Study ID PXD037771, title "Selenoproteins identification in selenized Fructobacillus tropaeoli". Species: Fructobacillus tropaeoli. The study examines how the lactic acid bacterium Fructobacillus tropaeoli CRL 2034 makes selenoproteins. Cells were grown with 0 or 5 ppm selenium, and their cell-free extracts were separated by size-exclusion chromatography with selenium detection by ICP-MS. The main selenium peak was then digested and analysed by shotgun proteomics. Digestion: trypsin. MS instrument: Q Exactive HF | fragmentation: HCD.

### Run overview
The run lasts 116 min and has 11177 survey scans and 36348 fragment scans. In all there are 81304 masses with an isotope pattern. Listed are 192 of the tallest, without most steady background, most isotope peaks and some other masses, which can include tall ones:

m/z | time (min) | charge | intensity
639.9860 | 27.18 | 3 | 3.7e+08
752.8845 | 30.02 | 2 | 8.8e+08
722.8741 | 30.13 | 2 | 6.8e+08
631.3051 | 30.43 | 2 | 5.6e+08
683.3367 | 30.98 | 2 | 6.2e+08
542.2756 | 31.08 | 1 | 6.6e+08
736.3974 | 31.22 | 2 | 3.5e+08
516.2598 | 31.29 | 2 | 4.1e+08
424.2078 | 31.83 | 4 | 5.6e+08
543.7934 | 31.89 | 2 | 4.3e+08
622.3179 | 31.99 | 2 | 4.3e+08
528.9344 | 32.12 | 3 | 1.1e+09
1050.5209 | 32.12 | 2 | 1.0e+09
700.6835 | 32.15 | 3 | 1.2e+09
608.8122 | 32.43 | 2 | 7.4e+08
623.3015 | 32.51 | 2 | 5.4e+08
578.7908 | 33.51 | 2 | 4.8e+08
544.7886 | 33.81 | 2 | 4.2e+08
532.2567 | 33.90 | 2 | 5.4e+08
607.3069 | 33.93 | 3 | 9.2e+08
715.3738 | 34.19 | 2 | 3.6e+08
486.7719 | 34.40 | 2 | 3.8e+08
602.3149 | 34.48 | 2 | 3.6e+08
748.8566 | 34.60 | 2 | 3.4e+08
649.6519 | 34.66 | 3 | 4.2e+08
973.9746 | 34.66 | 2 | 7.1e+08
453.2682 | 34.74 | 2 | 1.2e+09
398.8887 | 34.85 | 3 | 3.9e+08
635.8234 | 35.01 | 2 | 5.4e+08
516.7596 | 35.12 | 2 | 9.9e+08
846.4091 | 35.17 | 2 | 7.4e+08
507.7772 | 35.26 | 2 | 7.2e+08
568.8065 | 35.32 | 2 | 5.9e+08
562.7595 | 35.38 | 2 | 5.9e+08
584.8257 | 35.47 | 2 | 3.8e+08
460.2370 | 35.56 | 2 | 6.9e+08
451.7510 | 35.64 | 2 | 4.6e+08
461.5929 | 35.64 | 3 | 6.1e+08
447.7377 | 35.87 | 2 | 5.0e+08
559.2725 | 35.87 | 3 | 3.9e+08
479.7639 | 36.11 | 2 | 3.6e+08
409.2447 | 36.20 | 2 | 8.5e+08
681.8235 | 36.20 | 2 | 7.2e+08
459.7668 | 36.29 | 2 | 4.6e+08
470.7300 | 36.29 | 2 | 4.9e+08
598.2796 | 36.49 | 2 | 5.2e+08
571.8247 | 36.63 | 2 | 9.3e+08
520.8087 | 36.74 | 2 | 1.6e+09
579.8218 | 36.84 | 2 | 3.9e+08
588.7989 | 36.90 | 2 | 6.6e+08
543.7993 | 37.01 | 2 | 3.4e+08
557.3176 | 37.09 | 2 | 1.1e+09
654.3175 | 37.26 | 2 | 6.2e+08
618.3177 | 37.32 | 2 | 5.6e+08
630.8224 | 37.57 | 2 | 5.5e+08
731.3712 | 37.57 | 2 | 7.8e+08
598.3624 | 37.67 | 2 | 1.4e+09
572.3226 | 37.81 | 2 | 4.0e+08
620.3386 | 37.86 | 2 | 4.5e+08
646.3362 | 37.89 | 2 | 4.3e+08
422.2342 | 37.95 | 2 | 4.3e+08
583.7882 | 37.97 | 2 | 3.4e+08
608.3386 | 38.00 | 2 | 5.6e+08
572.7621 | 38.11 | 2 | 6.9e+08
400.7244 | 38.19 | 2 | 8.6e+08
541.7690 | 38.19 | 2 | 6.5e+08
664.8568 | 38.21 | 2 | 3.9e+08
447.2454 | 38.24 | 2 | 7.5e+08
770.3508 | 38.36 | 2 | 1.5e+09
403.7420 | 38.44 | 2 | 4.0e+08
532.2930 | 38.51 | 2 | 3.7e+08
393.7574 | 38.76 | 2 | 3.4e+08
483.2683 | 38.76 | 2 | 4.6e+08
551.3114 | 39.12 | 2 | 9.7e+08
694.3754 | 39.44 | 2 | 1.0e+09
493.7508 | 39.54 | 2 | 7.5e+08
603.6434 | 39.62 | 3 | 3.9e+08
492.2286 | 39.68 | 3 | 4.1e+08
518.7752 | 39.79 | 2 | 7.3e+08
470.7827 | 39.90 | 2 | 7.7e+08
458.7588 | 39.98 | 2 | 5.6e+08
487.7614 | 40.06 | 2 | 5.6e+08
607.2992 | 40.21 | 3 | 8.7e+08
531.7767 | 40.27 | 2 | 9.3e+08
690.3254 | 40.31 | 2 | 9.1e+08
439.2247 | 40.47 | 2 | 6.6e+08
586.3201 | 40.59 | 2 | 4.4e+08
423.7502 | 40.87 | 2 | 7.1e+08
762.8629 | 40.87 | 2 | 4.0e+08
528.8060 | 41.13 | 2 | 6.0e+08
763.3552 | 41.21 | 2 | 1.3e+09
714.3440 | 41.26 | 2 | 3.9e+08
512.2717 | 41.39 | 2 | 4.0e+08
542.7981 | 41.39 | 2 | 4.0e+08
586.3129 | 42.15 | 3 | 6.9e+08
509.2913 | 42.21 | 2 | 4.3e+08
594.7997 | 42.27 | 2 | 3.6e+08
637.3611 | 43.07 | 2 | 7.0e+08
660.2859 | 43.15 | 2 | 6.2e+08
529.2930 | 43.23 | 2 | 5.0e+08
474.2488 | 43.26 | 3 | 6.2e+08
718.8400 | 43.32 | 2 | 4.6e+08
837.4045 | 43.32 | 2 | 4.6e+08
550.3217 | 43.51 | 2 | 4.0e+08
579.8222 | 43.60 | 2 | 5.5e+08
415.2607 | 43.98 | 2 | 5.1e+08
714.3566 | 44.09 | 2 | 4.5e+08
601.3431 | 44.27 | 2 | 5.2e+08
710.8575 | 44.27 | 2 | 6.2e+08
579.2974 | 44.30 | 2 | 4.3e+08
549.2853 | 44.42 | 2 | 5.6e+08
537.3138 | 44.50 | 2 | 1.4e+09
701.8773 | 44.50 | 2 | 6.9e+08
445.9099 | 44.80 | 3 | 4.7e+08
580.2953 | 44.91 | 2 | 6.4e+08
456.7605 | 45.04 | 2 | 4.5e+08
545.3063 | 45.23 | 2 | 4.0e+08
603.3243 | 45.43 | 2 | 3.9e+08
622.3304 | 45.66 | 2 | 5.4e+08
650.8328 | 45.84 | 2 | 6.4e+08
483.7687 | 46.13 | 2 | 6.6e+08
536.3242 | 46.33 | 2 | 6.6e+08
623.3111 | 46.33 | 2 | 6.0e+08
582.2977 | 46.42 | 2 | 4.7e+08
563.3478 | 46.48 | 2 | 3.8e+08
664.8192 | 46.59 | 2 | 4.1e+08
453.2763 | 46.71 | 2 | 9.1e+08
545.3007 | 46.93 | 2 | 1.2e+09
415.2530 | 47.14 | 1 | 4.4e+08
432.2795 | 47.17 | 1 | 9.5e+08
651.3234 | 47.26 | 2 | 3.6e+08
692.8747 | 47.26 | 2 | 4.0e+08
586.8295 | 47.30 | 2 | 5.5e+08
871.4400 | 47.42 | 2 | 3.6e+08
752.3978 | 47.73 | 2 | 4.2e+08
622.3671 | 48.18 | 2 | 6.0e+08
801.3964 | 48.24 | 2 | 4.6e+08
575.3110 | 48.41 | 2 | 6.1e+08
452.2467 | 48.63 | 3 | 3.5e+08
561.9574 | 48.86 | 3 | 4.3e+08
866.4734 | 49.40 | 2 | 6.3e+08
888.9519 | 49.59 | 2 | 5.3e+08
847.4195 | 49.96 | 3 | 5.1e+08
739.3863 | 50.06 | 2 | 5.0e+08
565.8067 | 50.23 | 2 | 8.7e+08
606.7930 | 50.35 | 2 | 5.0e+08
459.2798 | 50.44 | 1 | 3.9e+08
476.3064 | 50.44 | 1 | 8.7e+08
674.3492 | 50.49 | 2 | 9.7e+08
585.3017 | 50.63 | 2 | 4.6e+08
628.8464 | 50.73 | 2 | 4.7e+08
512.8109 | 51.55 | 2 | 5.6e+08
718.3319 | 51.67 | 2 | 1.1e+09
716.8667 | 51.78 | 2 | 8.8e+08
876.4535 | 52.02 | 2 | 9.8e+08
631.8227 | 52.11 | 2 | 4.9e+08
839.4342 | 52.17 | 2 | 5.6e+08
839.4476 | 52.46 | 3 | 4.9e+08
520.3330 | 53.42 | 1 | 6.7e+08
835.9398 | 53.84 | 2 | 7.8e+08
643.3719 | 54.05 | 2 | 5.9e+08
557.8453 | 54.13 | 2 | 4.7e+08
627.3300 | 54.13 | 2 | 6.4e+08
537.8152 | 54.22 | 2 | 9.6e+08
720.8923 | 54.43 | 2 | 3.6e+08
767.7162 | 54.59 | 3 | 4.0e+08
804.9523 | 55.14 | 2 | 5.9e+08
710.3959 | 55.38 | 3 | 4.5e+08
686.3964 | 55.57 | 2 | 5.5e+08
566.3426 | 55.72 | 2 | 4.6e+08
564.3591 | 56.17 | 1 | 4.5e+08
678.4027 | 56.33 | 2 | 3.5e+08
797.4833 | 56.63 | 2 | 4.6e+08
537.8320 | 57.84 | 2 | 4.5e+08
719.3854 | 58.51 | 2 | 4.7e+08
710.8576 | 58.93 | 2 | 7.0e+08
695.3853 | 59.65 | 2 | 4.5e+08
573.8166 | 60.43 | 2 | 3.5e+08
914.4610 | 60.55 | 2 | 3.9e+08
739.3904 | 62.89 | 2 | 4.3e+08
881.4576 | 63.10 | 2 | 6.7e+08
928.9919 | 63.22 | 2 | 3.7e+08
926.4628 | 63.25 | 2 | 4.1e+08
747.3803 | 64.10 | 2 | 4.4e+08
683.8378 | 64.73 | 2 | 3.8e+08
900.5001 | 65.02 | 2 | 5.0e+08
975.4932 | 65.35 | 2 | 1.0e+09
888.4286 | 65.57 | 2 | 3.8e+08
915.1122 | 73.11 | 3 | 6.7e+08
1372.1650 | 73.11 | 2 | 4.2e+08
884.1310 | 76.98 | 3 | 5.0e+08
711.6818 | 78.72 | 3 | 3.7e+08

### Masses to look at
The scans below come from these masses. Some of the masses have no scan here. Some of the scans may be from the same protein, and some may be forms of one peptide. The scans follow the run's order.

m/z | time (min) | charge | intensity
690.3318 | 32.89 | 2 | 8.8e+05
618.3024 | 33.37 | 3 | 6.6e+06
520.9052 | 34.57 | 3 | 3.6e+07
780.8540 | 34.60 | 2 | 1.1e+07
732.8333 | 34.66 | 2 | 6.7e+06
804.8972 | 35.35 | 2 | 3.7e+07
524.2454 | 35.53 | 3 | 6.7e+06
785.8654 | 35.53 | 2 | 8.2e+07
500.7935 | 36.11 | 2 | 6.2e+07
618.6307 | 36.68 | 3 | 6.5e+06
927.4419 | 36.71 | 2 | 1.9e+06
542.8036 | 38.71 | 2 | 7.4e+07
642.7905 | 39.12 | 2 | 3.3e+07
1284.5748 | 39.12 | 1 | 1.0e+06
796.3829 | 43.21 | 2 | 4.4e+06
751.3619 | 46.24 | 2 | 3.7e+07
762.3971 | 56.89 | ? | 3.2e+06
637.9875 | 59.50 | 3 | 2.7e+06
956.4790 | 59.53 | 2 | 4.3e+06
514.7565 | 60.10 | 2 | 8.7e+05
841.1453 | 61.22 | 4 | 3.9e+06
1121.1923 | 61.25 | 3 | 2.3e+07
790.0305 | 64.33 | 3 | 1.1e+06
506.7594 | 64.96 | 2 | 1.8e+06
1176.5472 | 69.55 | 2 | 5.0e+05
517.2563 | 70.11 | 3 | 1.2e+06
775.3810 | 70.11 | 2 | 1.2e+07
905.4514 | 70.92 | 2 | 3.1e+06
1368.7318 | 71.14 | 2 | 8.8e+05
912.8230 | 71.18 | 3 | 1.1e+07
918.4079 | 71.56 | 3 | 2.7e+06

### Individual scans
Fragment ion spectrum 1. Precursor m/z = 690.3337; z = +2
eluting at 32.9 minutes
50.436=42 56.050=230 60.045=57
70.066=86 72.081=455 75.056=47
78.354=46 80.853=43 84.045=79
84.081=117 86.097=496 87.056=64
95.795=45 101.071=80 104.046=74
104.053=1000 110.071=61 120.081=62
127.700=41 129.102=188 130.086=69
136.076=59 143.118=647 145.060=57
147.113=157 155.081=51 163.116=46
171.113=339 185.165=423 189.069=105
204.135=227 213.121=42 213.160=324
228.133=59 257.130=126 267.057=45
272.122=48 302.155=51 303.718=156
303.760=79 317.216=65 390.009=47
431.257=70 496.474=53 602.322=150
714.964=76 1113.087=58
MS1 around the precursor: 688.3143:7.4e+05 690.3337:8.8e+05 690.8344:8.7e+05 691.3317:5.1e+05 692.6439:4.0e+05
Interpreted peaks: immonium S = 60.045, immonium K-NH3 = 84.081, immonium L/I = 86.097, immonium N = 87.056, immonium M = 104.053, y1-H2O = 129.102, y1-NH3 = 130.086, a2 = 143.118, internal-GS = 145.060, y1 = 147.113, b2 = 171.113, internal-MG = 189.069, y2 = 204.135, internal-NL = 228.133, b3 = 302.155, y3 = 317.216, y4 = 431.257, y6 = 602.322
Candidates, best first:
#1 GIMGSGSSTGNNLGK | secure

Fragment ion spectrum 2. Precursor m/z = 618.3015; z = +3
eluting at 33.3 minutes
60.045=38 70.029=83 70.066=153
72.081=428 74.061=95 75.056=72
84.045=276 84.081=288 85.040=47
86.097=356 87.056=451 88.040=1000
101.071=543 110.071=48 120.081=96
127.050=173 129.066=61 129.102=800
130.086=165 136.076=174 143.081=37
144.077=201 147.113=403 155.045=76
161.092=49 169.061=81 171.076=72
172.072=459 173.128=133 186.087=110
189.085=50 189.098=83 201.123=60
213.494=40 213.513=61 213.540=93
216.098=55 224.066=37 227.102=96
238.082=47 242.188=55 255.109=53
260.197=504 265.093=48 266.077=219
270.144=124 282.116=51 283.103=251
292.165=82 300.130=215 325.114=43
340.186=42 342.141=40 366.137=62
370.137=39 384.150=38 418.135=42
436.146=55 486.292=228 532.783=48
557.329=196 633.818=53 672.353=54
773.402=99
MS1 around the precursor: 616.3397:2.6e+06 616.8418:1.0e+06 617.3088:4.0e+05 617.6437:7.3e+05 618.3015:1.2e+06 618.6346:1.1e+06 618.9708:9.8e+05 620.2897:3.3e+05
Interpreted peaks: immonium S = 60.045, immonium P = 70.066, immonium V = 72.081, y1^2 = 74.061, immonium E-H2O = 84.045, immonium K-NH3 = 84.081, immonium L/I = 86.097, a1 = 87.056, immonium D = 88.040, immonium Q = 101.071, y1-H2O = 129.102, y1-NH3 = 130.086, immonium Y = 136.076, a2 = 144.077, y1 = 147.113, b2-NH3 = 155.045, b2 = 172.072, internal-TV-CO = 173.128, internal-GQ = 186.087, internal-TV = 201.123, internal-QS = 216.098, internal-PE = 227.102, y2-H2O = 242.188, y2 = 260.197, b3-H2O = 282.116, b3-NH3 = 283.103, internal-YK = 292.165, b3 = 300.130, internal-PEL = 340.186, b4-NH3 = 370.137, y4 = 486.292, y9^2 = 532.783, y5 = 557.329, y11^2 = 633.818, y6 = 672.353, y7 = 773.402
Candidates, best first:
#1 NGQSTVSDYKTDAPELK | secure

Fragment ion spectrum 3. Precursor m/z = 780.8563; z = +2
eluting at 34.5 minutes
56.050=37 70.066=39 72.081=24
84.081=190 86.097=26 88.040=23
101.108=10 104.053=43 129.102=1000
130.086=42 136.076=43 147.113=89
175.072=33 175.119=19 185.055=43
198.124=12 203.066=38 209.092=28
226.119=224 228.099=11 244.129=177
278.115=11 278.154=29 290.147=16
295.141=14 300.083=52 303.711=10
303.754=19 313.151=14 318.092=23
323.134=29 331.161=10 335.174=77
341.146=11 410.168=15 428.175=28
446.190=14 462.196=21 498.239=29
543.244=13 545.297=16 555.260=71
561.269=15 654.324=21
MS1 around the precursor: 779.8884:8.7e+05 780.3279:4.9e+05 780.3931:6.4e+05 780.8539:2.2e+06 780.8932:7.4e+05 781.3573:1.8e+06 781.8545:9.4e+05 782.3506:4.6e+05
Interpreted peaks: immonium P = 70.066, immonium V = 72.081, immonium K-NH3 = 84.081, a1 = 88.040, immonium K = 101.108, immonium M = 104.053, y1-H2O = 129.102, y1-NH3 = 130.086, immonium Y = 136.076, y1 = 147.113, a2 = 175.072, b2-H2O = 185.055, b2 = 203.066, internal-GYG = 278.115, y2 = 278.154, b3-H2O = 300.083, internal-SDK-H2O = 313.151, b3 = 318.092, internal-SDK = 331.161, y3 = 335.174, b4-H2O = 428.175, b4 = 446.190, internal-PSYN = 462.196, y4 = 498.239, b5 = 543.244, y5 = 555.260, internal-PSYNV = 561.269, y6 = 654.324
Candidates, best first:
#1 DSDKPSYNVGYGMK | secure

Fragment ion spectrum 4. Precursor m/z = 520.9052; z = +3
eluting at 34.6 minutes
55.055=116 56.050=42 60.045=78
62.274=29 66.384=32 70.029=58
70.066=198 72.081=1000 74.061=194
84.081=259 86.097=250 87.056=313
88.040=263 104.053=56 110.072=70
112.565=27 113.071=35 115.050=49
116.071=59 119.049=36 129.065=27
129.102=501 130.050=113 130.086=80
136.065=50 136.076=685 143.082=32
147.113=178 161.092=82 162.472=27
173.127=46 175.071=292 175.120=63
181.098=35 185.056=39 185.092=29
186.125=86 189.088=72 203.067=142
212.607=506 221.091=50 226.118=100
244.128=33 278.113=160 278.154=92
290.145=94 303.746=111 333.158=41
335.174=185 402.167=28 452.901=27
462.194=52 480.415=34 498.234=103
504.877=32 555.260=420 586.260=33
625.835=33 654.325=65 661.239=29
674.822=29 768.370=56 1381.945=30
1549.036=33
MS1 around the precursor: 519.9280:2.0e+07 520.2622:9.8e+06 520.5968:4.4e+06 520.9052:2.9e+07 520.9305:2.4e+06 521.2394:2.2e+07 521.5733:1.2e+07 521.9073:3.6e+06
The same neutral mass as scan 3, in a different charge state and at about the same time. Recurring here: scan 3's b2, y1, y2, y3, y4, y5 and y6.
Interpreted peaks: immonium S = 60.045, immonium P = 70.066, immonium V = 72.081, y1^2 = 74.061, immonium K-NH3 = 84.081, immonium N = 87.056, a1 = 88.040, immonium M = 104.053, y1-H2O = 129.102, y1-NH3 = 130.086, immonium Y = 136.076, y1 = 147.113, a2 = 175.071, b2-H2O = 185.056, internal-PS = 185.092, b2 = 203.067, internal-GY = 221.091, internal-DK = 244.128, internal-YN = 278.113, y2 = 278.154, y3 = 335.174, y4 = 498.234, y5 = 555.260, y6 = 654.325, y7 = 768.370
Candidates, best first:
#1 DSDKPSYNVGYGMK | secure

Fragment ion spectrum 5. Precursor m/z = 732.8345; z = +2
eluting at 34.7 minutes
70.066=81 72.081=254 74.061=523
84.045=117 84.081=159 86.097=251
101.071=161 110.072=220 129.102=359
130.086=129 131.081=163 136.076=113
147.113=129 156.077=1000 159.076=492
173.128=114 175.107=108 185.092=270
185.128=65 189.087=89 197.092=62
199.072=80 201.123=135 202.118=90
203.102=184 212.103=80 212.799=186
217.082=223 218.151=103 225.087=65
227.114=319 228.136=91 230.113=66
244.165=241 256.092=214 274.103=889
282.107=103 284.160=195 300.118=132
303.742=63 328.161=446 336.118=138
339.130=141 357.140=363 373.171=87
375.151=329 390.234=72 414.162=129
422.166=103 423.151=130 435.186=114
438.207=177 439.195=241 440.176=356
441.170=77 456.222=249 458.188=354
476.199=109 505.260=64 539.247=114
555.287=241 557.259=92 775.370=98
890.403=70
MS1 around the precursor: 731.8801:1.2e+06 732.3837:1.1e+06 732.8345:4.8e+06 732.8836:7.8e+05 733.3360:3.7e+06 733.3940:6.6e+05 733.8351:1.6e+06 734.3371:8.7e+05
Interpreted peaks: immonium V = 72.081, a1 = 74.061, immonium Q-NH3 = 84.045, immonium Q = 101.071, immonium H = 110.072, a2 = 131.081, immonium Y = 136.076, y1 = 156.077, b2 = 159.076, internal-TV-CO = 173.128, internal-TT-CO = 175.107, internal-TT-H2O = 185.092, internal-DT-CO = 189.087, internal-DT-H2O = 199.072, internal-TV = 201.123, internal-QT-CO = 202.118, internal-TT = 203.102, internal-QT-H2O = 212.103, internal-DT = 217.082, y2 = 227.114, internal-VQ = 228.136, internal-QT = 230.113, b3-H2O = 256.092, b3 = 274.103, y3 = 328.161, internal-DGY = 336.118, b4-H2O = 357.140, internal-TVDG = 373.171, b4 = 375.151, internal-VDGY = 435.186, y4-H2O = 438.207, y4-NH3 = 439.195, y4 = 456.222, b5-H2O = 458.188, b5 = 476.199, y5 = 555.287, b6-H2O = 557.259, y7 = 775.370, y8 = 890.403
Candidates, best first:
#1 TGDTTVDGYVQTAH | secure

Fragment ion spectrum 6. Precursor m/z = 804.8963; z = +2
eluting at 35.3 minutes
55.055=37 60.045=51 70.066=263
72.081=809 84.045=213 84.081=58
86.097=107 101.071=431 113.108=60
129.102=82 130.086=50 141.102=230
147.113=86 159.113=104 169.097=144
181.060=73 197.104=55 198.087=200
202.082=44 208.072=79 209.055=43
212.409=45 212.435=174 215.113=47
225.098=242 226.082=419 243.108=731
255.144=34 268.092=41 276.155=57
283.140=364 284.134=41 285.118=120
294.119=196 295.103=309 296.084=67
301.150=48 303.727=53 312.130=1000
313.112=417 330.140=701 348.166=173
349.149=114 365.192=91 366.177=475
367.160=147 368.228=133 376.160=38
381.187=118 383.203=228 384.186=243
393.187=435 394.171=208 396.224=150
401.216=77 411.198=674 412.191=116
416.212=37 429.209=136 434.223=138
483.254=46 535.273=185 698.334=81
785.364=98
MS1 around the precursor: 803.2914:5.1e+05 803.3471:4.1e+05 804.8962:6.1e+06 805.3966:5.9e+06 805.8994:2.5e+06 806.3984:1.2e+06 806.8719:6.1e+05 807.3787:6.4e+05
Interpreted peaks: immonium S = 60.045, immonium P = 70.066, immonium V = 72.081, immonium E-H2O = 84.045, immonium K-NH3 = 84.081, immonium L/I = 86.097, a1 = 101.071, y1-H2O = 129.102, y1-NH3 = 130.086, internal-PA-CO = 141.102, y1 = 147.113, internal-PA = 169.097, internal-NS = 202.082, a2 = 215.113, b2-H2O = 225.098, b2-NH3 = 226.082, b2 = 243.108, y2 = 276.155, internal-PAN = 283.140, internal-NSV = 301.150, b3-H2O = 312.130, b3-NH3 = 313.112, b3 = 330.140, y7^2 = 393.187, internal-PANI = 396.224, a4 = 401.216, b4-H2O = 411.198, y4-H2O = 416.212, b4 = 429.209, y4 = 434.223, internal-PANIS = 483.254, y5 = 535.273, y6 = 698.334, y7 = 785.364
Candidates, best first:
#1 QNSVPANISYTGTEK | secure

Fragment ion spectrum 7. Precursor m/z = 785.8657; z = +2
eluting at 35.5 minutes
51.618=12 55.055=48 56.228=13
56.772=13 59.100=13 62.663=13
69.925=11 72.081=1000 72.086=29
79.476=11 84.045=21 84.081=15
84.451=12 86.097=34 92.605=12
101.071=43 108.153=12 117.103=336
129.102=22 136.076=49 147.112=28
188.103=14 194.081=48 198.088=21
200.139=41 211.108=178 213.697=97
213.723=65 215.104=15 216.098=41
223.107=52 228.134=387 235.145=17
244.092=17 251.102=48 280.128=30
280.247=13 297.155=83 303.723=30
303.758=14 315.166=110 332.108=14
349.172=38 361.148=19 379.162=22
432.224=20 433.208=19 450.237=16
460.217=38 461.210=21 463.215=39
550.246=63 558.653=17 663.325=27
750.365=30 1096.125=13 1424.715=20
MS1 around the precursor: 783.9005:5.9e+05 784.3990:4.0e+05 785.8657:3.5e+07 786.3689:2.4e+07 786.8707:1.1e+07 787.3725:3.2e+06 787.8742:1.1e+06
Interpreted peaks: immonium V = 72.081, immonium E-H2O = 84.045, immonium K-NH3 = 84.081, immonium L/I = 86.097, immonium Q = 101.071, y1-H2O = 129.102, immonium Y = 136.076, y1 = 147.112, internal-QS-CO = 188.103, internal-QS-H2O = 198.088, a2 = 200.139, b2-NH3 = 211.108, internal-VD = 215.104, internal-QS = 216.098, internal-SY-CO = 223.107, b2 = 228.134, internal-SY = 251.102, b3-H2O = 297.155, b3 = 315.166, internal-DES = 332.108, y3 = 349.172, internal-QSY-H2O = 361.148, internal-QSY = 379.162, b4-H2O = 460.217, y4 = 463.215, y5 = 550.246, y6 = 663.325, y7 = 750.365
Candidates, best first:
#1 VQSYVDESLSNSDK | secure

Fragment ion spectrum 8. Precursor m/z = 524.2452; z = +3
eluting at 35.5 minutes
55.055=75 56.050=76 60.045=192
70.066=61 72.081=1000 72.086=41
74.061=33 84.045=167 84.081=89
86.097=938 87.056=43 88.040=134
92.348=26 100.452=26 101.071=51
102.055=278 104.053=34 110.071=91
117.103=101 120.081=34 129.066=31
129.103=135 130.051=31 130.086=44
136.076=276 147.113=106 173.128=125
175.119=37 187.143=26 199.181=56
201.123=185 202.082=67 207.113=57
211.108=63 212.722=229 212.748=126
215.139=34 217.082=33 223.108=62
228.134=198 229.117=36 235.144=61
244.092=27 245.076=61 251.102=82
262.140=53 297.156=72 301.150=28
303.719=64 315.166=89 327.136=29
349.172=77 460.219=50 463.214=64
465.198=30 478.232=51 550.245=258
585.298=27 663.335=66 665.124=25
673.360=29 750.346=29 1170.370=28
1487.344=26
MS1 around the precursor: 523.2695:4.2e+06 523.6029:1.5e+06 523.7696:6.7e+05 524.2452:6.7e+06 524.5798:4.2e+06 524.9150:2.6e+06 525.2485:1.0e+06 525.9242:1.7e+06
The same neutral mass as scan 7, at another charge and at about the same time. The peaks in common include scan 7's b2, b3, y1, y3, y4, y5 and y6.
Interpreted peaks: immonium S = 60.045, immonium V = 72.081, y1^2 = 74.061, immonium E-H2O = 84.045, immonium K-NH3 = 84.081, immonium L/I = 86.097, immonium N = 87.056, immonium D = 88.040, immonium Q = 101.071, immonium E = 102.055, y1-H2O = 129.103, y1-NH3 = 130.086, immonium Y = 136.076, y1 = 147.113, internal-SL-CO = 173.128, internal-SL = 201.123, internal-SN = 202.082, b2-NH3 = 211.108, internal-ES = 217.082, y4-H2O^2 = 223.108, b2 = 228.134, internal-DE = 245.076, internal-SY = 251.102, y2 = 262.140, b3-H2O = 297.156, b3 = 315.166, y3 = 349.172, b4-H2O = 460.219, y4 = 463.214, internal-SYVD = 465.198, b4 = 478.232, y5 = 550.245, y6 = 663.335
Candidates, best first:
#1 VQSYVDESLSNSDK | secure

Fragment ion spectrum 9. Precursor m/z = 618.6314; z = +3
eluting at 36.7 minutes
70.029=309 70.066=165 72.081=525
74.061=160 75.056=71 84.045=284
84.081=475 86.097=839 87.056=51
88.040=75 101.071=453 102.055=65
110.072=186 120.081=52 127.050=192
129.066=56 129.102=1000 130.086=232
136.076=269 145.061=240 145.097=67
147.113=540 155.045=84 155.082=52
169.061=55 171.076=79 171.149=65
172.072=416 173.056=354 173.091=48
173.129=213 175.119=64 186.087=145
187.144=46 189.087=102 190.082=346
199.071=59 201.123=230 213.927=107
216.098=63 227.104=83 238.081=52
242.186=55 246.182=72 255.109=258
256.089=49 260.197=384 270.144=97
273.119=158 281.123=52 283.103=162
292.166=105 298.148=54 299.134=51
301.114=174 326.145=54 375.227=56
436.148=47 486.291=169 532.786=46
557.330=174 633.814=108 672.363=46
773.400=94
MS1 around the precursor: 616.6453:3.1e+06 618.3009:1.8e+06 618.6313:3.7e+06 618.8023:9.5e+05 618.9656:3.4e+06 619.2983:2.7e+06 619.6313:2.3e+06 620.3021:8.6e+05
Compared with scan 2, this peptide measures about 0.99 Da heavier. The peaks in common include that scan's y1^2, y2, y4, y5, y6, y7, y9^2 and y11^2. Shifted by that mass: scan 2's b2 to 173.056, b3 to 301.114.
Interpreted peaks: immonium P = 70.066, immonium V = 72.081, y1^2 = 74.061, immonium E-H2O = 84.045, immonium K-NH3 = 84.081, immonium L/I = 86.097, a1 = 88.040, immonium Q = 101.071, immonium E = 102.055, y1-H2O = 129.102, y1-NH3 = 130.086, immonium Y = 136.076, a2 = 145.061, y1 = 147.113, b2-H2O = 155.045, internal-ST-H2O = 171.076, b2 = 173.056, internal-TV-CO = 173.129, internal-GQ = 186.087, internal-ST = 189.087, internal-TV = 201.123, internal-QS = 216.098, internal-PE = 227.104, y2-H2O = 242.186, y2 = 260.197, a3 = 273.119, b3-H2O = 283.103, internal-YK = 292.166, b3 = 301.114, y4 = 486.291, y9^2 = 532.786, y5 = 557.330, y11^2 = 633.814, y6 = 672.363, y7 = 773.400
Candidates, best first:
#1 N(deam)GQSTVSDYKTDAPELK | probable

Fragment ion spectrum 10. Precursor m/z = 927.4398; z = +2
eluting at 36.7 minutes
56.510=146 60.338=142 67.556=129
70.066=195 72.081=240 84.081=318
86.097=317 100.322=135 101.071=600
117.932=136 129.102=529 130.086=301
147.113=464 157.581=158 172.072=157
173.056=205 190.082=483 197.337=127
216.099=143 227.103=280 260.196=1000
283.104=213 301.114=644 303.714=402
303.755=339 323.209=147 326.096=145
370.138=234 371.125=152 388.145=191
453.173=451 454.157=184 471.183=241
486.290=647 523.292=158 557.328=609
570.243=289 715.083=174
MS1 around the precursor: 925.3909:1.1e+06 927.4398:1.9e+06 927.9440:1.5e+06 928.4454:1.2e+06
Same neutral mass as scan 9, in a different charge state and at about the same time. Shared peaks include scan 9's b2, b3, y1, y2, y4 and y5.
Interpreted peaks: immonium P = 70.066, immonium V = 72.081, immonium K-NH3 = 84.081, immonium L/I = 86.097, immonium Q = 101.071, y1-H2O = 129.102, y1-NH3 = 130.086, y1 = 147.113, b2 = 173.056, internal-QS = 216.099, internal-PE = 227.103, y2 = 260.196, b3-H2O = 283.104, b3 = 301.114, b4-H2O = 370.138, b4 = 388.145, b5-H2O = 471.183, y4 = 486.290, y5 = 557.328
Candidates, best first:
#1 N(deam)GQSTVSDYKTDAPELK | probable

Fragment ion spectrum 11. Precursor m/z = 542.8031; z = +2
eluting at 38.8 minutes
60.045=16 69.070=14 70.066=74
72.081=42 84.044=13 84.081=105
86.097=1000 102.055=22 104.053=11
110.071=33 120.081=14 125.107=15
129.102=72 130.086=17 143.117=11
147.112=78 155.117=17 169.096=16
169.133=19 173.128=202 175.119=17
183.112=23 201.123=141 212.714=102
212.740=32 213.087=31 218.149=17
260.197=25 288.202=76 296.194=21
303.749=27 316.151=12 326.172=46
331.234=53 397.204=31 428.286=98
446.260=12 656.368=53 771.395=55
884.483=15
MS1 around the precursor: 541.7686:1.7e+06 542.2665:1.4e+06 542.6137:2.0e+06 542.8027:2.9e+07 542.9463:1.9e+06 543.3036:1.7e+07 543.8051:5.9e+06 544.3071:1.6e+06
Interpreted peaks: immonium S = 60.045, immonium P = 70.066, immonium K-NH3 = 84.081, immonium L/I = 86.097, y1-H2O = 129.102, y1-NH3 = 130.086, y1 = 147.112, internal-PA = 169.096, a2 = 173.128, b2-H2O = 183.112, b2 = 201.123, y2 = 260.197, b3-H2O = 296.194, internal-SID = 316.151, y3 = 331.234, y4 = 428.286, y6 = 656.368, y7 = 771.395, y8 = 884.483
Candidates, best first:
#1 LSIDNNPALK | secure

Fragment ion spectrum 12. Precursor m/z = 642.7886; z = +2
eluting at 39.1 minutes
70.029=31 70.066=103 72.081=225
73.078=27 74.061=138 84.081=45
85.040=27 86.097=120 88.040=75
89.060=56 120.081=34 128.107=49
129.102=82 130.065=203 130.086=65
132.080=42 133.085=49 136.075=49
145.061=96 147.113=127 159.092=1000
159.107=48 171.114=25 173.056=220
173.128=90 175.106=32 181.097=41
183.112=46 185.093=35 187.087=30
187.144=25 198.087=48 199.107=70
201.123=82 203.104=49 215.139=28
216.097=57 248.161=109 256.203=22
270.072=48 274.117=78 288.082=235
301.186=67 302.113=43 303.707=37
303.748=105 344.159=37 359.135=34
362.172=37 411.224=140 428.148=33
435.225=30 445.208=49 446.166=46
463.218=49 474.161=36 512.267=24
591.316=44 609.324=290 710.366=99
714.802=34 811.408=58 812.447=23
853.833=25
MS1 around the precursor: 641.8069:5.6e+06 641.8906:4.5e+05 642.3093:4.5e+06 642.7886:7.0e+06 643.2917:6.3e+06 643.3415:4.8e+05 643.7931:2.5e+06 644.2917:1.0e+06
Interpreted peaks: immonium P = 70.066, immonium T = 74.061, immonium K-NH3 = 84.081, a1 = 88.040, y1-H2O = 129.102, y1-NH3 = 130.086, immonium Y = 136.075, a2 = 145.061, y1 = 147.113, immonium W = 159.092, internal-TP-CO = 171.114, b2 = 173.056, internal-TT-CO = 175.106, internal-TP-H2O = 181.097, internal-TT-H2O = 185.093, internal-TP = 199.107, internal-TT = 203.104, y2 = 248.161, b3-H2O = 270.072, internal-DW-CO = 274.117, b3 = 288.082, internal-DW = 302.113, internal-PTY-H2O = 344.159, internal-GDW = 359.135, internal-PTY = 362.172, y3 = 411.224, a4 = 446.166, internal-TPTY = 463.218, b4 = 474.161, y4 = 512.267, y5-H2O = 591.316, y5 = 609.324, y6 = 710.366
Candidates, best first:
#1 DGDWTTPTYTK | secure

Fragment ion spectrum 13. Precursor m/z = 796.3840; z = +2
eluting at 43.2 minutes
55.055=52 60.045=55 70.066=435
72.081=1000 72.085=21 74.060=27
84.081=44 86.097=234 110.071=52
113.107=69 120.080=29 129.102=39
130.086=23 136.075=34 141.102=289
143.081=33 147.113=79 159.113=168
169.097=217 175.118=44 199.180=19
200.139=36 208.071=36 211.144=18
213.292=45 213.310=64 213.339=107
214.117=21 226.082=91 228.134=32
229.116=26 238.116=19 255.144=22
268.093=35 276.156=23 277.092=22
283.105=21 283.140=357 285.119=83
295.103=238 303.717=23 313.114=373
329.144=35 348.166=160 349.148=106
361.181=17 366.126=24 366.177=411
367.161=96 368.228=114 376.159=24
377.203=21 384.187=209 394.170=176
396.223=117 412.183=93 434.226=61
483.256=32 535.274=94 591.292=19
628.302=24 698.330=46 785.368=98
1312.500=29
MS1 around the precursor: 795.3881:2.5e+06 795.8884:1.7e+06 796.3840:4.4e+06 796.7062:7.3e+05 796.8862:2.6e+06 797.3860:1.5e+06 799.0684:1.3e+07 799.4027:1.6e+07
Relative to scan 6, this peptide measures about 17.02 Da lighter. Shared peaks include that scan's y1, y2, y4, y5, y6 and y7. Moved by the same mass: scan 6's b2 to 226.082, b3 to 313.114, b4 to 412.183.
Interpreted peaks: immonium S = 60.045, immonium P = 70.066, immonium V = 72.081, immonium T = 74.060, immonium K-NH3 = 84.081, immonium L/I = 86.097, y1-H2O = 129.102, y1-NH3 = 130.086, immonium Y = 136.075, internal-PA-CO = 141.102, y1 = 147.113, internal-PA = 169.097, internal-NI-CO = 200.139, b2-H2O = 208.071, b2 = 226.082, internal-NI = 228.134, y2 = 276.156, internal-PAN = 283.140, a3 = 285.119, b3-H2O = 295.103, b3 = 313.114, y3 = 377.203, y7-H2O^2 = 384.187, b4-H2O = 394.170, internal-PANI = 396.223, b4 = 412.183, y4 = 434.226, internal-PANIS = 483.256, y5 = 535.274, y6 = 698.330, y7 = 785.368
Candidates, best first:
#1 (pyro)-QNSVPANISYTGTEK | secure

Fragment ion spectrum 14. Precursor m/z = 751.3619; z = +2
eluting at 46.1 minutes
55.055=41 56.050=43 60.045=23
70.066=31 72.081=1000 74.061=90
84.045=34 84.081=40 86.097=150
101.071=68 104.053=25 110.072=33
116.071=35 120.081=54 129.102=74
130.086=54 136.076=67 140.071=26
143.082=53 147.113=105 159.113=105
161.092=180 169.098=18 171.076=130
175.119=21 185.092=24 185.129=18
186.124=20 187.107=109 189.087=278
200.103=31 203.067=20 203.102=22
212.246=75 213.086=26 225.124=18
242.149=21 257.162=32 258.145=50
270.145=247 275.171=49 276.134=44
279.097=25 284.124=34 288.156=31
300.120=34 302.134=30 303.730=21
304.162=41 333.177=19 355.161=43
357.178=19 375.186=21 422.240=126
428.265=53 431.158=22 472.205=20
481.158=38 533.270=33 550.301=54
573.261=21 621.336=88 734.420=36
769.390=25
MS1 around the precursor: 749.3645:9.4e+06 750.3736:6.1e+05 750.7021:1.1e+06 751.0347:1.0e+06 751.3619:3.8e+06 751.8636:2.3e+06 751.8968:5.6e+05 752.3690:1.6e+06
Interpreted peaks: immonium S = 60.045, immonium V = 72.081, a1 = 74.061, immonium Q-NH3 = 84.045, immonium K-NH3 = 84.081, immonium L/I = 86.097, immonium Q = 101.071, immonium F = 120.081, y1-H2O = 129.102, y1-NH3 = 130.086, immonium Y = 136.076, y1 = 147.113, internal-SV-CO = 159.113, a2 = 161.092, internal-SV-H2O = 169.098, b2-H2O = 171.076, internal-LA = 185.129, internal-SV = 187.107, b2 = 189.087, internal-AQ = 200.103, internal-SD = 203.067, y2-H2O = 257.162, y2-NH3 = 258.145, b3-H2O = 270.145, y2 = 275.171, internal-QF = 276.134, internal-DY = 279.097, internal-VSD-H2O = 284.124, b3 = 288.156, internal-VSD = 302.134, b4-H2O = 357.178, b4 = 375.186, y3 = 422.240, b5-H2O = 472.205, internal-SDYD = 481.158, y4-NH3 = 533.270, y4 = 550.301, y5 = 621.336, y6 = 734.420
Candidates, best first:
#1 TSVSDYDLAQFQK | secure

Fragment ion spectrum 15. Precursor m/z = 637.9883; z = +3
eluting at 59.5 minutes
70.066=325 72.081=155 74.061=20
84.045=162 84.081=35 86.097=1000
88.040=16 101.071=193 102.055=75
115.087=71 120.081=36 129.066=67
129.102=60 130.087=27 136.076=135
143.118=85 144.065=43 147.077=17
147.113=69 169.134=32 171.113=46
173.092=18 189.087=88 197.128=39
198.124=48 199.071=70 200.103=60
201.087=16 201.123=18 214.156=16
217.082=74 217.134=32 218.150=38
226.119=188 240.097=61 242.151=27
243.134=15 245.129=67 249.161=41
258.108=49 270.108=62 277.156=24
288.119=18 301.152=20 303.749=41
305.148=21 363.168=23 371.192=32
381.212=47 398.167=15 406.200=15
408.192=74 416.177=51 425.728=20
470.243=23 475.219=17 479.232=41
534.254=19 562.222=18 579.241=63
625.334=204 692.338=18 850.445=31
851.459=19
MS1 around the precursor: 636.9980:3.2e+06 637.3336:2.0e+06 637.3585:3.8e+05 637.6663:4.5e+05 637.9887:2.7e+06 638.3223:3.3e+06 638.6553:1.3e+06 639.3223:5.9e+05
Interpreted peaks: immonium P = 70.066, y1^2 = 74.061, immonium E-H2O = 84.045, immonium K-NH3 = 84.081, immonium L/I = 86.097, a1 = 88.040, immonium Q = 101.071, immonium E = 102.055, immonium F = 120.081, y1-H2O = 129.102, y1-NH3 = 130.087, immonium Y = 136.076, y1 = 147.113, internal-TA = 173.092, a2 = 189.087, internal-PQ-CO = 198.124, b2-H2O = 199.071, internal-AQ = 200.103, y2-NH3 = 201.123, internal-QL-CO = 214.156, b2 = 217.082, internal-PF-CO = 217.134, y2 = 218.150, internal-PQ = 226.119, internal-EQ-H2O = 240.097, internal-QL = 242.151, internal-IE = 243.134, internal-PF = 245.129, internal-YI-CO = 249.161, internal-EQ = 258.108, b3-H2O = 270.108, internal-YI = 277.156, b3 = 288.119, internal-TAQ = 301.152, internal-AQY = 363.168, internal-IEQ = 371.192, y3 = 381.212, b4-H2O = 398.167, internal-YIE = 406.200, internal-PFY = 408.192, b4 = 416.177, y7^2 = 425.728, internal-PQPF = 470.243, internal-PFYA = 479.232, internal-QYIE = 534.254, b5 = 579.241, y5 = 625.334, y7 = 850.445
Candidates, best first:
#1 DTAQYIEQLPQPFYAK | secure

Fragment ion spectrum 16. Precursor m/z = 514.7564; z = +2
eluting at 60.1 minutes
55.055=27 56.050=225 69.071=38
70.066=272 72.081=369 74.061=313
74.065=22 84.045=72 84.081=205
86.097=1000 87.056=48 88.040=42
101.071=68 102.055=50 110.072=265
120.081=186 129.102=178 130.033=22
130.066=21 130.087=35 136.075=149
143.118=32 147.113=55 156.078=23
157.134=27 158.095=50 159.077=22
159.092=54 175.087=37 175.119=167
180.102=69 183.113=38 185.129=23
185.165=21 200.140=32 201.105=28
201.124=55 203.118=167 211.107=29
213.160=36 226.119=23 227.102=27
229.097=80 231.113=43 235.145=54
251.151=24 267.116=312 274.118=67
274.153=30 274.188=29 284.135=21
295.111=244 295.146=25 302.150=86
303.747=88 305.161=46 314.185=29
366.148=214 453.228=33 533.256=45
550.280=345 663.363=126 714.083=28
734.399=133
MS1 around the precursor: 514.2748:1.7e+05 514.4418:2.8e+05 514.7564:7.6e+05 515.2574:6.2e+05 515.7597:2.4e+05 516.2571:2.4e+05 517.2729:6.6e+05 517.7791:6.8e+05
Interpreted peaks: immonium P = 70.066, immonium L/I = 86.097, immonium F = 120.081, internal-AL-CO = 157.134, y1-NH3 = 158.095, y1 = 175.119, internal-AL = 185.129, b2-CH4SO = 231.113, a2 = 267.116, b2 = 295.111, b3-CH4SO = 302.150, y2-NH3 = 305.161, b3 = 366.148, y3 = 453.228, y4-NH3 = 533.256, y4 = 550.280, y5 = 663.363, y6 = 734.399
Candidates, best first:
#1 M(ox)FALPMFR | secure

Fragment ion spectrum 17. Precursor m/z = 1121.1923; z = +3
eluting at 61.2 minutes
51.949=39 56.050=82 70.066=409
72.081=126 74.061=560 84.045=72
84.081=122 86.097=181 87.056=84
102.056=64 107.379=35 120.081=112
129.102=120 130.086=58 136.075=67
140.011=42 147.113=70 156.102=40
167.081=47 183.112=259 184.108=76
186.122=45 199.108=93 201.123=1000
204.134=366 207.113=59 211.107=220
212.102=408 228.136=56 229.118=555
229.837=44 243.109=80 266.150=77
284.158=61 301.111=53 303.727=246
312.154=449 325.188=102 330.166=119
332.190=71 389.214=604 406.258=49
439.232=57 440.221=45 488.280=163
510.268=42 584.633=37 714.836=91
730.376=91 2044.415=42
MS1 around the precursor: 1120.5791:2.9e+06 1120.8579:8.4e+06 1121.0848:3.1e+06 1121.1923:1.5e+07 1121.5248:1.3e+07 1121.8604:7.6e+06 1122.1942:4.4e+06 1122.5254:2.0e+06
Interpreted peaks: immonium P = 70.066, immonium V = 72.081, y1^2 = 74.061, immonium E-H2O = 84.045, immonium K-NH3 = 84.081, immonium L/I = 86.097, immonium N = 87.056, a1 = 102.056, immonium F = 120.081, y1-H2O = 129.102, y1-NH3 = 130.086, immonium Y = 136.075, y1 = 147.113, internal-PN-CO = 184.108, y2-H2O = 186.122, internal-TP = 199.108, a2 = 201.123, y2 = 204.134, b2-H2O = 211.107, internal-PN = 212.102, internal-NL = 228.136, b2 = 229.118, internal-QN = 243.109, b3-H2O = 312.154, internal-PNL = 325.188, b3 = 330.166, y3 = 332.190, y4 = 389.214, internal-PNLN = 439.232, y5 = 488.280, internal-PNLNA = 510.268, y7 = 730.376
Candidates, best first:
#1 EVTPNLNAFYHDQNTLSFDNFYNQVGQGK via the M+1 peak | probable

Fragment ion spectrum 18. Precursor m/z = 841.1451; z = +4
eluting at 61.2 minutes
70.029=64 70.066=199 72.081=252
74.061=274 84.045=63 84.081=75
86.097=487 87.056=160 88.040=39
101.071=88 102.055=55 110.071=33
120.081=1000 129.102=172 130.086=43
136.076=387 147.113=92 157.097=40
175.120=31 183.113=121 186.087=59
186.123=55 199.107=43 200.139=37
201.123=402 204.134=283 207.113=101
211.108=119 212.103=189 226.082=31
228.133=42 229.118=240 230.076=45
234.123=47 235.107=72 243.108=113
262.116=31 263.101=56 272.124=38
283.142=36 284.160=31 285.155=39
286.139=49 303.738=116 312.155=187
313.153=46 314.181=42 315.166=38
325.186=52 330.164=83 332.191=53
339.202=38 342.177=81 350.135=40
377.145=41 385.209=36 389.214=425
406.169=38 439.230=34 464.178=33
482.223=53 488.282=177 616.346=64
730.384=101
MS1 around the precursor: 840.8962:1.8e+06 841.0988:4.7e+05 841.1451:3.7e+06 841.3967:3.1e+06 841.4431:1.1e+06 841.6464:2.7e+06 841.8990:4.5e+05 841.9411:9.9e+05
Interpreted peaks: immonium P = 70.066, immonium V = 72.081, y1^2 = 74.061, immonium E-H2O = 84.045, immonium K-NH3 = 84.081, immonium L/I = 86.097, immonium N = 87.056, immonium D = 88.040, immonium Q = 101.071, a1 = 102.055, immonium H = 110.071, immonium F = 120.081, y1-H2O = 129.102, y1-NH3 = 130.086, immonium Y = 136.076, y1 = 147.113, internal-VG = 157.097, internal-NA = 186.087, y2-H2O = 186.123, internal-TP = 199.107, internal-NL-CO = 200.139, a2 = 201.123, y2 = 204.134, internal-SF-CO = 207.113, b2-H2O = 211.108, internal-PN = 212.103, internal-NL = 228.133, b2 = 229.118, internal-DN = 230.076, internal-SF = 235.107, internal-QN = 243.108, internal-FD = 263.101, internal-QVG = 285.155, b3-H2O = 312.155, internal-TPN = 313.153, y3-H2O = 314.181, y3-NH3 = 315.166, internal-PNL = 325.186, b3 = 330.164, y3 = 332.191, internal-NLN = 342.177, internal-SFD = 350.135, internal-FDN = 377.145, y4 = 389.214, internal-YNQ = 406.169, internal-PNLN = 439.230, internal-SFDN = 464.178, y5 = 488.282, y6 = 616.346, y7 = 730.384
Candidates, best first:
#1 EVTPNLNAFYHDQNTLSFDNFYNQVGQGK via the M+1 peak | favoured

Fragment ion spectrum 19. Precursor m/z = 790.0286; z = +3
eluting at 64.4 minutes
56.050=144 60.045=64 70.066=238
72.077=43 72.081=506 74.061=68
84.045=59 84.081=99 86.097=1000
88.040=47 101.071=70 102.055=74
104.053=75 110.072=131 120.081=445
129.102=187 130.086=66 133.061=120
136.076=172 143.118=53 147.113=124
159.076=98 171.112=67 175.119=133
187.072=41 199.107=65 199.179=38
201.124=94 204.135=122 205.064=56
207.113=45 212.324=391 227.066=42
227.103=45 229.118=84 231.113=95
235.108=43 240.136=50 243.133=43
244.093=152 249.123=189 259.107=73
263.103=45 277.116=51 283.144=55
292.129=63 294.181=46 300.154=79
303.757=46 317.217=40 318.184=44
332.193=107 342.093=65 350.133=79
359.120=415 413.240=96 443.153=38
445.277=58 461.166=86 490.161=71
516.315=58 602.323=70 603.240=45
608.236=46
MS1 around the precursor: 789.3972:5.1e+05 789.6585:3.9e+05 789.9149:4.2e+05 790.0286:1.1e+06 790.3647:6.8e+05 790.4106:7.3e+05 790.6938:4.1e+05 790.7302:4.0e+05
Relative to scan 1, the neutral mass is about 988.41 Da heavier. Recurring here: scan 1's y1, y2, y3 and y6.
Interpreted peaks: immonium S = 60.045, y1^2 = 74.061, immonium E-H2O = 84.045, immonium K-NH3 = 84.081, immonium L/I = 86.097, immonium D = 88.040, a1 = 102.055, immonium M = 104.053, immonium F = 120.081, y1-H2O = 129.102, y1-NH3 = 130.086, y1 = 147.113, y2 = 204.135, a2 = 249.123, b2-H2O = 259.107, b2 = 277.116, internal-SFG = 292.129, y3 = 317.217, internal-FSD = 350.133, b4-H2O = 461.166, y6 = 602.323, b5-H2O = 608.236
Candidates, best first:
#1 EFSDFLSFGIM(ox)GSGSSTGNNLGK | uncertain

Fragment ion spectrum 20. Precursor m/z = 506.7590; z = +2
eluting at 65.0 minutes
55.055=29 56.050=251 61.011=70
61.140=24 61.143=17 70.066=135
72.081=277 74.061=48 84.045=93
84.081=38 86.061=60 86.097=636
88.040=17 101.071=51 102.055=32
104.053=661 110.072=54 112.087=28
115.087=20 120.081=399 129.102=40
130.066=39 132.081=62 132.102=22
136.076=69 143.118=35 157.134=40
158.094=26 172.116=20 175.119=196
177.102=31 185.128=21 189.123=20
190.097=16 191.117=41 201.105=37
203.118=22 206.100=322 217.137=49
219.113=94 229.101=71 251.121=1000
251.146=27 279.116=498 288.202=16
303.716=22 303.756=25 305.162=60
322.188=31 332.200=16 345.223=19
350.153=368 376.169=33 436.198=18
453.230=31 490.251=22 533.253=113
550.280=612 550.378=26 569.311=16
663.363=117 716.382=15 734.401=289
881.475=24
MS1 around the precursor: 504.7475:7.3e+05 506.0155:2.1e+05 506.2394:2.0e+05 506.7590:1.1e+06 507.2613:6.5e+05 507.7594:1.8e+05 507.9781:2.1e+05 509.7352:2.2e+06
Compared with scan 16, this peptide measures about 15.99 Da lighter. Recurring here: that scan's y1, y3, y4, y5 and y6. Shifted by that mass: scan 16's b2 to 279.116, b3 to 350.153.
Interpreted peaks: immonium P = 70.066, immonium L/I = 86.097, immonium M = 104.053, immonium R-NH3 = 112.087, immonium F = 120.081, internal-AL-CO = 157.134, y1-NH3 = 158.094, y1 = 175.119, internal-AL = 185.128, internal-FA-CO = 191.117, internal-PM-CO = 201.105, internal-FA = 219.113, internal-PM = 229.101, a2 = 251.121, b2 = 279.116, y2-NH3 = 305.162, y2 = 322.188, b3 = 350.153, internal-PMF = 376.169, y3-NH3 = 436.198, y3 = 453.230, y4-NH3 = 533.253, y4 = 550.280, y5 = 663.363, y6 = 734.401, y7 = 881.475
Candidates, best first:
#1 MFALPMFR | secure

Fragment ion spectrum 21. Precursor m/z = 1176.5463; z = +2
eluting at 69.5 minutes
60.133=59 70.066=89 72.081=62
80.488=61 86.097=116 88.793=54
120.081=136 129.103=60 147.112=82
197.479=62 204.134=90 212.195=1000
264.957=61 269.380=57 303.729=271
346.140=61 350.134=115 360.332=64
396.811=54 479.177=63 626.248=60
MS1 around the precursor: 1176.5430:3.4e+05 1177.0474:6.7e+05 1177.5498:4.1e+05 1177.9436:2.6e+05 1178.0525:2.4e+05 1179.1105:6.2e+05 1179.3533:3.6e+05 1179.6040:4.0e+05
Interpreted peaks: immonium L/I = 86.097, immonium F = 120.081, y1-H2O = 129.103, y1 = 147.112, y2 = 204.134, b3-H2O = 346.140, internal-FSD = 350.134, b4 = 479.177, b5 = 626.248
Candidates, best first:
#1 EFSDFLSFGIMGSGSSTGNNLGK | uncertain

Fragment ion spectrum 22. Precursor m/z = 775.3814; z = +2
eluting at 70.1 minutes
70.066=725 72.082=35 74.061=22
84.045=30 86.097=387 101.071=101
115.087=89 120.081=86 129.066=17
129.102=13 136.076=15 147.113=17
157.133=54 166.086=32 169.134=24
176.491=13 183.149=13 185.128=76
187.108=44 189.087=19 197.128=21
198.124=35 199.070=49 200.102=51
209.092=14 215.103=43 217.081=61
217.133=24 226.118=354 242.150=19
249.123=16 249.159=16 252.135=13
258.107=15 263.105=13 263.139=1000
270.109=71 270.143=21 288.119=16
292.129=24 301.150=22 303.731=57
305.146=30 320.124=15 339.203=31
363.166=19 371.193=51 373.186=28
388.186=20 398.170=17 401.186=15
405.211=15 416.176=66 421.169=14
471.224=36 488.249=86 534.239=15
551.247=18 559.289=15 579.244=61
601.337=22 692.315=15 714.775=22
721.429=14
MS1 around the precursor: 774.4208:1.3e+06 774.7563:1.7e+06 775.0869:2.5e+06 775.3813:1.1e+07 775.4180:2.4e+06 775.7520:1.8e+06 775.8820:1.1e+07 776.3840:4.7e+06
Against scan 15, this peptide measures about 362.19 Da lighter. Shared peaks include that scan's b2, b3, b4 and b5. Shifted by that mass: scan 15's y5 to 263.139 (y2 here), y7 to 488.249 (y4 here).
Interpreted peaks: immonium P = 70.066, immonium T = 74.061, immonium E-H2O = 84.045, immonium L/I = 86.097, immonium Q = 101.071, immonium F = 120.081, immonium Y = 136.076, y1 = 166.086, a2 = 189.087, internal-PQ-CO = 198.124, b2-H2O = 199.070, internal-AQ = 200.102, b2 = 217.081, internal-PQ = 226.118, internal-QL = 242.150, internal-EQ = 258.107, y2 = 263.139, b3-H2O = 270.109, b3 = 288.119, internal-QY = 292.129, internal-TAQ = 301.150, internal-QLP = 339.203, internal-AQY = 363.166, internal-IEQ = 371.193, y3-H2O = 373.186, b4-H2O = 398.170, internal-QYI = 405.211, b4 = 416.176, y4-NH3 = 471.224, y4 = 488.249, a5 = 551.247, b5 = 579.244, y5 = 601.337
Candidates, best first:
#1 DTAQYIEQLPQPF | secure

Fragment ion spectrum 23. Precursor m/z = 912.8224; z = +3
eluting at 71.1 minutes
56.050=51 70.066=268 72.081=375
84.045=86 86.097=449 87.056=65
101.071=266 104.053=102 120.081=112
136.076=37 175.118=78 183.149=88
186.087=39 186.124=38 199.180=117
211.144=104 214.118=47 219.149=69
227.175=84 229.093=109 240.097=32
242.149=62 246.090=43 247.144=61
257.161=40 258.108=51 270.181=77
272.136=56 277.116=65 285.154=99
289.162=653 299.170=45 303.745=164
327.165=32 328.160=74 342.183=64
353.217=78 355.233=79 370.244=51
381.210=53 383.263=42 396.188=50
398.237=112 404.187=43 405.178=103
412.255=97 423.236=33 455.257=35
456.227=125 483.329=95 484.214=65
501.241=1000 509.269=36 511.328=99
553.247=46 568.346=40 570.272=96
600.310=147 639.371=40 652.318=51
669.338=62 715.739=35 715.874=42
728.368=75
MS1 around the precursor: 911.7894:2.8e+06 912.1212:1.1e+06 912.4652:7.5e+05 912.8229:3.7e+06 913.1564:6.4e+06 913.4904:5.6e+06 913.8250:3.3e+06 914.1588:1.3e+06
Interpreted peaks: immonium P = 70.066, immonium V = 72.081, immonium E-H2O = 84.045, immonium L/I = 86.097, immonium N = 87.056, immonium Q = 101.071, immonium M = 104.053, immonium F = 120.081, y1 = 175.118, internal-LP-CO = 183.149, internal-QG = 186.087, internal-NV-CO = 186.124, a2 = 199.180, internal-LP = 211.144, internal-NV = 214.118, internal-VF-CO = 219.149, b2 = 227.175, internal-NN = 229.093, internal-EQ-H2O = 240.097, internal-LQ = 242.149, internal-MN = 246.090, internal-VF = 247.144, internal-EQ = 258.108, internal-VGL = 270.181, y2-NH3 = 272.136, internal-FE = 277.116, internal-QGV = 285.154, y2 = 289.162, internal-LQG = 299.170, internal-NNV = 328.160, internal-PLM = 342.183, b3 = 355.233, internal-LQGV = 398.237, y3 = 404.187, internal-FEQ = 405.178, b4 = 412.255, internal-PLMN = 456.227, a5 = 483.329, y4-NH3 = 484.214, y4 = 501.241, b5 = 511.328, b6 = 568.346, internal-PLMNN = 570.272, y5 = 600.310, internal-PLMNNV = 669.338, y6 = 728.368
Candidates, best first:
#1 LLQGVGAGVGLPLMNNVVFEQVPDNR | probable

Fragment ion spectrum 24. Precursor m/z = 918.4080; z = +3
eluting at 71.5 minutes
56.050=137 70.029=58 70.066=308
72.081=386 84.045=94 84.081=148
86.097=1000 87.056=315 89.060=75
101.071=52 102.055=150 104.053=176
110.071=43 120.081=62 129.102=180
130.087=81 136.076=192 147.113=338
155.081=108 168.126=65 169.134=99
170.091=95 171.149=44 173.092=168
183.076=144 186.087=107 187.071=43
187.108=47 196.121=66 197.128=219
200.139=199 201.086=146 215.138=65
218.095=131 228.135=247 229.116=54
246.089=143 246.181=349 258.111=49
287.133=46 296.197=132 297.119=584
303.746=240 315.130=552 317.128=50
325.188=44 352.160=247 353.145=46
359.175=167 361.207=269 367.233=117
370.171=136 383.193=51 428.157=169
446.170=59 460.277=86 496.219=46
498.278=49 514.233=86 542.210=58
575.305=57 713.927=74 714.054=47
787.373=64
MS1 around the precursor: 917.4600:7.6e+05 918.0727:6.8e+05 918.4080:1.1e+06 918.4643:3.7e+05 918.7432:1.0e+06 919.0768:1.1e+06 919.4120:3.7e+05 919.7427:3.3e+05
Interpreted peaks: no assignments
Candidates, best first: unassigned

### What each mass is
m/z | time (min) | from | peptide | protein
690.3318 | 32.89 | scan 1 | GIMGSGSSTGNNLGK | AlkP superfamily (MdoB) (A0ABN9YX52)
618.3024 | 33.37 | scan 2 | NGQSTVSDYKTDAPELK | AlkP superfamily (MdoB) (A0ABN9YX52)
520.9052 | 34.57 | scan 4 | DSDKPSYNVGYGMK | AlkP superfamily (MdoB) (A0ABN9YX52)
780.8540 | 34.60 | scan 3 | DSDKPSYNVGYGMK | AlkP superfamily (MdoB) (A0ABN9YX52)
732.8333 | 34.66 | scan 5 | TGDTTVDGYVQTAH | AlkP superfamily (MdoB) (A0ABN9YX52)
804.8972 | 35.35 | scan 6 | QNSVPANISYTGTEK | AlkP superfamily (MdoB) (A0ABN9YX52)
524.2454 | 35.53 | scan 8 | VQSYVDESLSNSDK | AlkP superfamily (MdoB) (A0ABN9YX52)
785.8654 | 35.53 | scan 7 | VQSYVDESLSNSDK | AlkP superfamily (MdoB) (A0ABN9YX52)
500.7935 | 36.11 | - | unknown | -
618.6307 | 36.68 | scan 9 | N(deam)GQSTVSDYKTDAPELK | AlkP superfamily (MdoB) (A0ABN9YX52)
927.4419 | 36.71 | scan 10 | N(deam)GQSTVSDYKTDAPELK | AlkP superfamily (MdoB) (A0ABN9YX52)
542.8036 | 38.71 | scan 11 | LSIDNNPALK | AlkP superfamily (MdoB) (A0ABN9YX52)
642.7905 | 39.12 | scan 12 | DGDWTTPTYTK | AlkP superfamily (MdoB) (A0ABN9YX52)
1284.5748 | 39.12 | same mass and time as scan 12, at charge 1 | DGDWTTPTYTK | AlkP superfamily (MdoB) (A0ABN9YX52)
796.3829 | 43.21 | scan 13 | (pyro)-QNSVPANISYTGTEK | AlkP superfamily (MdoB) (A0ABN9YX52)
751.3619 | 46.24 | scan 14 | TSVSDYDLAQFQK | AlkP superfamily (MdoB) (A0ABN9YX52)
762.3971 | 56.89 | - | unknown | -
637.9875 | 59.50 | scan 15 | DTAQYIEQLPQPFYAK | AlkP superfamily (MdoB) (A0ABN9YX52)
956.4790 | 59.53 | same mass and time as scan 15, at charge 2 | DTAQYIEQLPQPFYAK | AlkP superfamily (MdoB) (A0ABN9YX52)
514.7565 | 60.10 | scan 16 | M(ox)FALPMFR | MFS family (AraJ) (A0A3F3H1Y2)
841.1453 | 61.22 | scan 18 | EVTPNLNAFYHDQNTLSFDNFYNQVGQGK via the M+1 peak (uncertain) | AlkP superfamily (MdoB) (A0ABN9YX52), if the peptide is right
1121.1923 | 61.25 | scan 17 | EVTPNLNAFYHDQNTLSFDNFYNQVGQGK via the M+1 peak | AlkP superfamily (MdoB) (A0ABN9YX52)
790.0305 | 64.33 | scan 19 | EFSDFLSFGIM(ox)GSGSSTGNNLGK (uncertain) | AlkP superfamily (MdoB) (A0ABN9YX52), if the peptide is right
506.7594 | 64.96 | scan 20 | MFALPMFR | MFS family (AraJ) (A0A3F3H1Y2)
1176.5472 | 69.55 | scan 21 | EFSDFLSFGIMGSGSSTGNNLGK (uncertain) | AlkP superfamily (MdoB) (A0ABN9YX52), if the peptide is right
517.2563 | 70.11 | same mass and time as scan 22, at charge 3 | DTAQYIEQLPQPF | AlkP superfamily (MdoB) (A0ABN9YX52)
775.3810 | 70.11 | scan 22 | DTAQYIEQLPQPF | AlkP superfamily (MdoB) (A0ABN9YX52)
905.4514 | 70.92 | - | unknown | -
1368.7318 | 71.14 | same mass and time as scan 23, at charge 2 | LLQGVGAGVGLPLMNNVVFEQVPDNR | MFS family (AraJ) (A0A3F3H1Y2)
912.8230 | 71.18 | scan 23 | LLQGVGAGVGLPLMNNVVFEQVPDNR | MFS family (AraJ) (A0A3F3H1Y2)
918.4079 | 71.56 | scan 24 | unknown | -

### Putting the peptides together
- Scans 1, 2, 3, 4, 5, 6, 7, 8, 9, 10, 11, 12, 13, 14, 15, 17 and 22: 12 peptides of AlkP superfamily (MdoB) (R53137_KAKDMLNK_01349, A0ABN9YX52). These scans cover residues 119-133, 250-264, 289-317, 394-407, 414-429, 453-466, 514-526, 585-595, 609-618, 624-637 and 688-704 of its 704 residues. Scans 18, 19 and 21 may belong here too.
- Scans 16, 20 and 23: 2 peptides of MFS family (AraJ) (FTRO_0060400, A0A3F3H1Y2). These scans cover residues 108-133 and 260-267 of its 466 residues.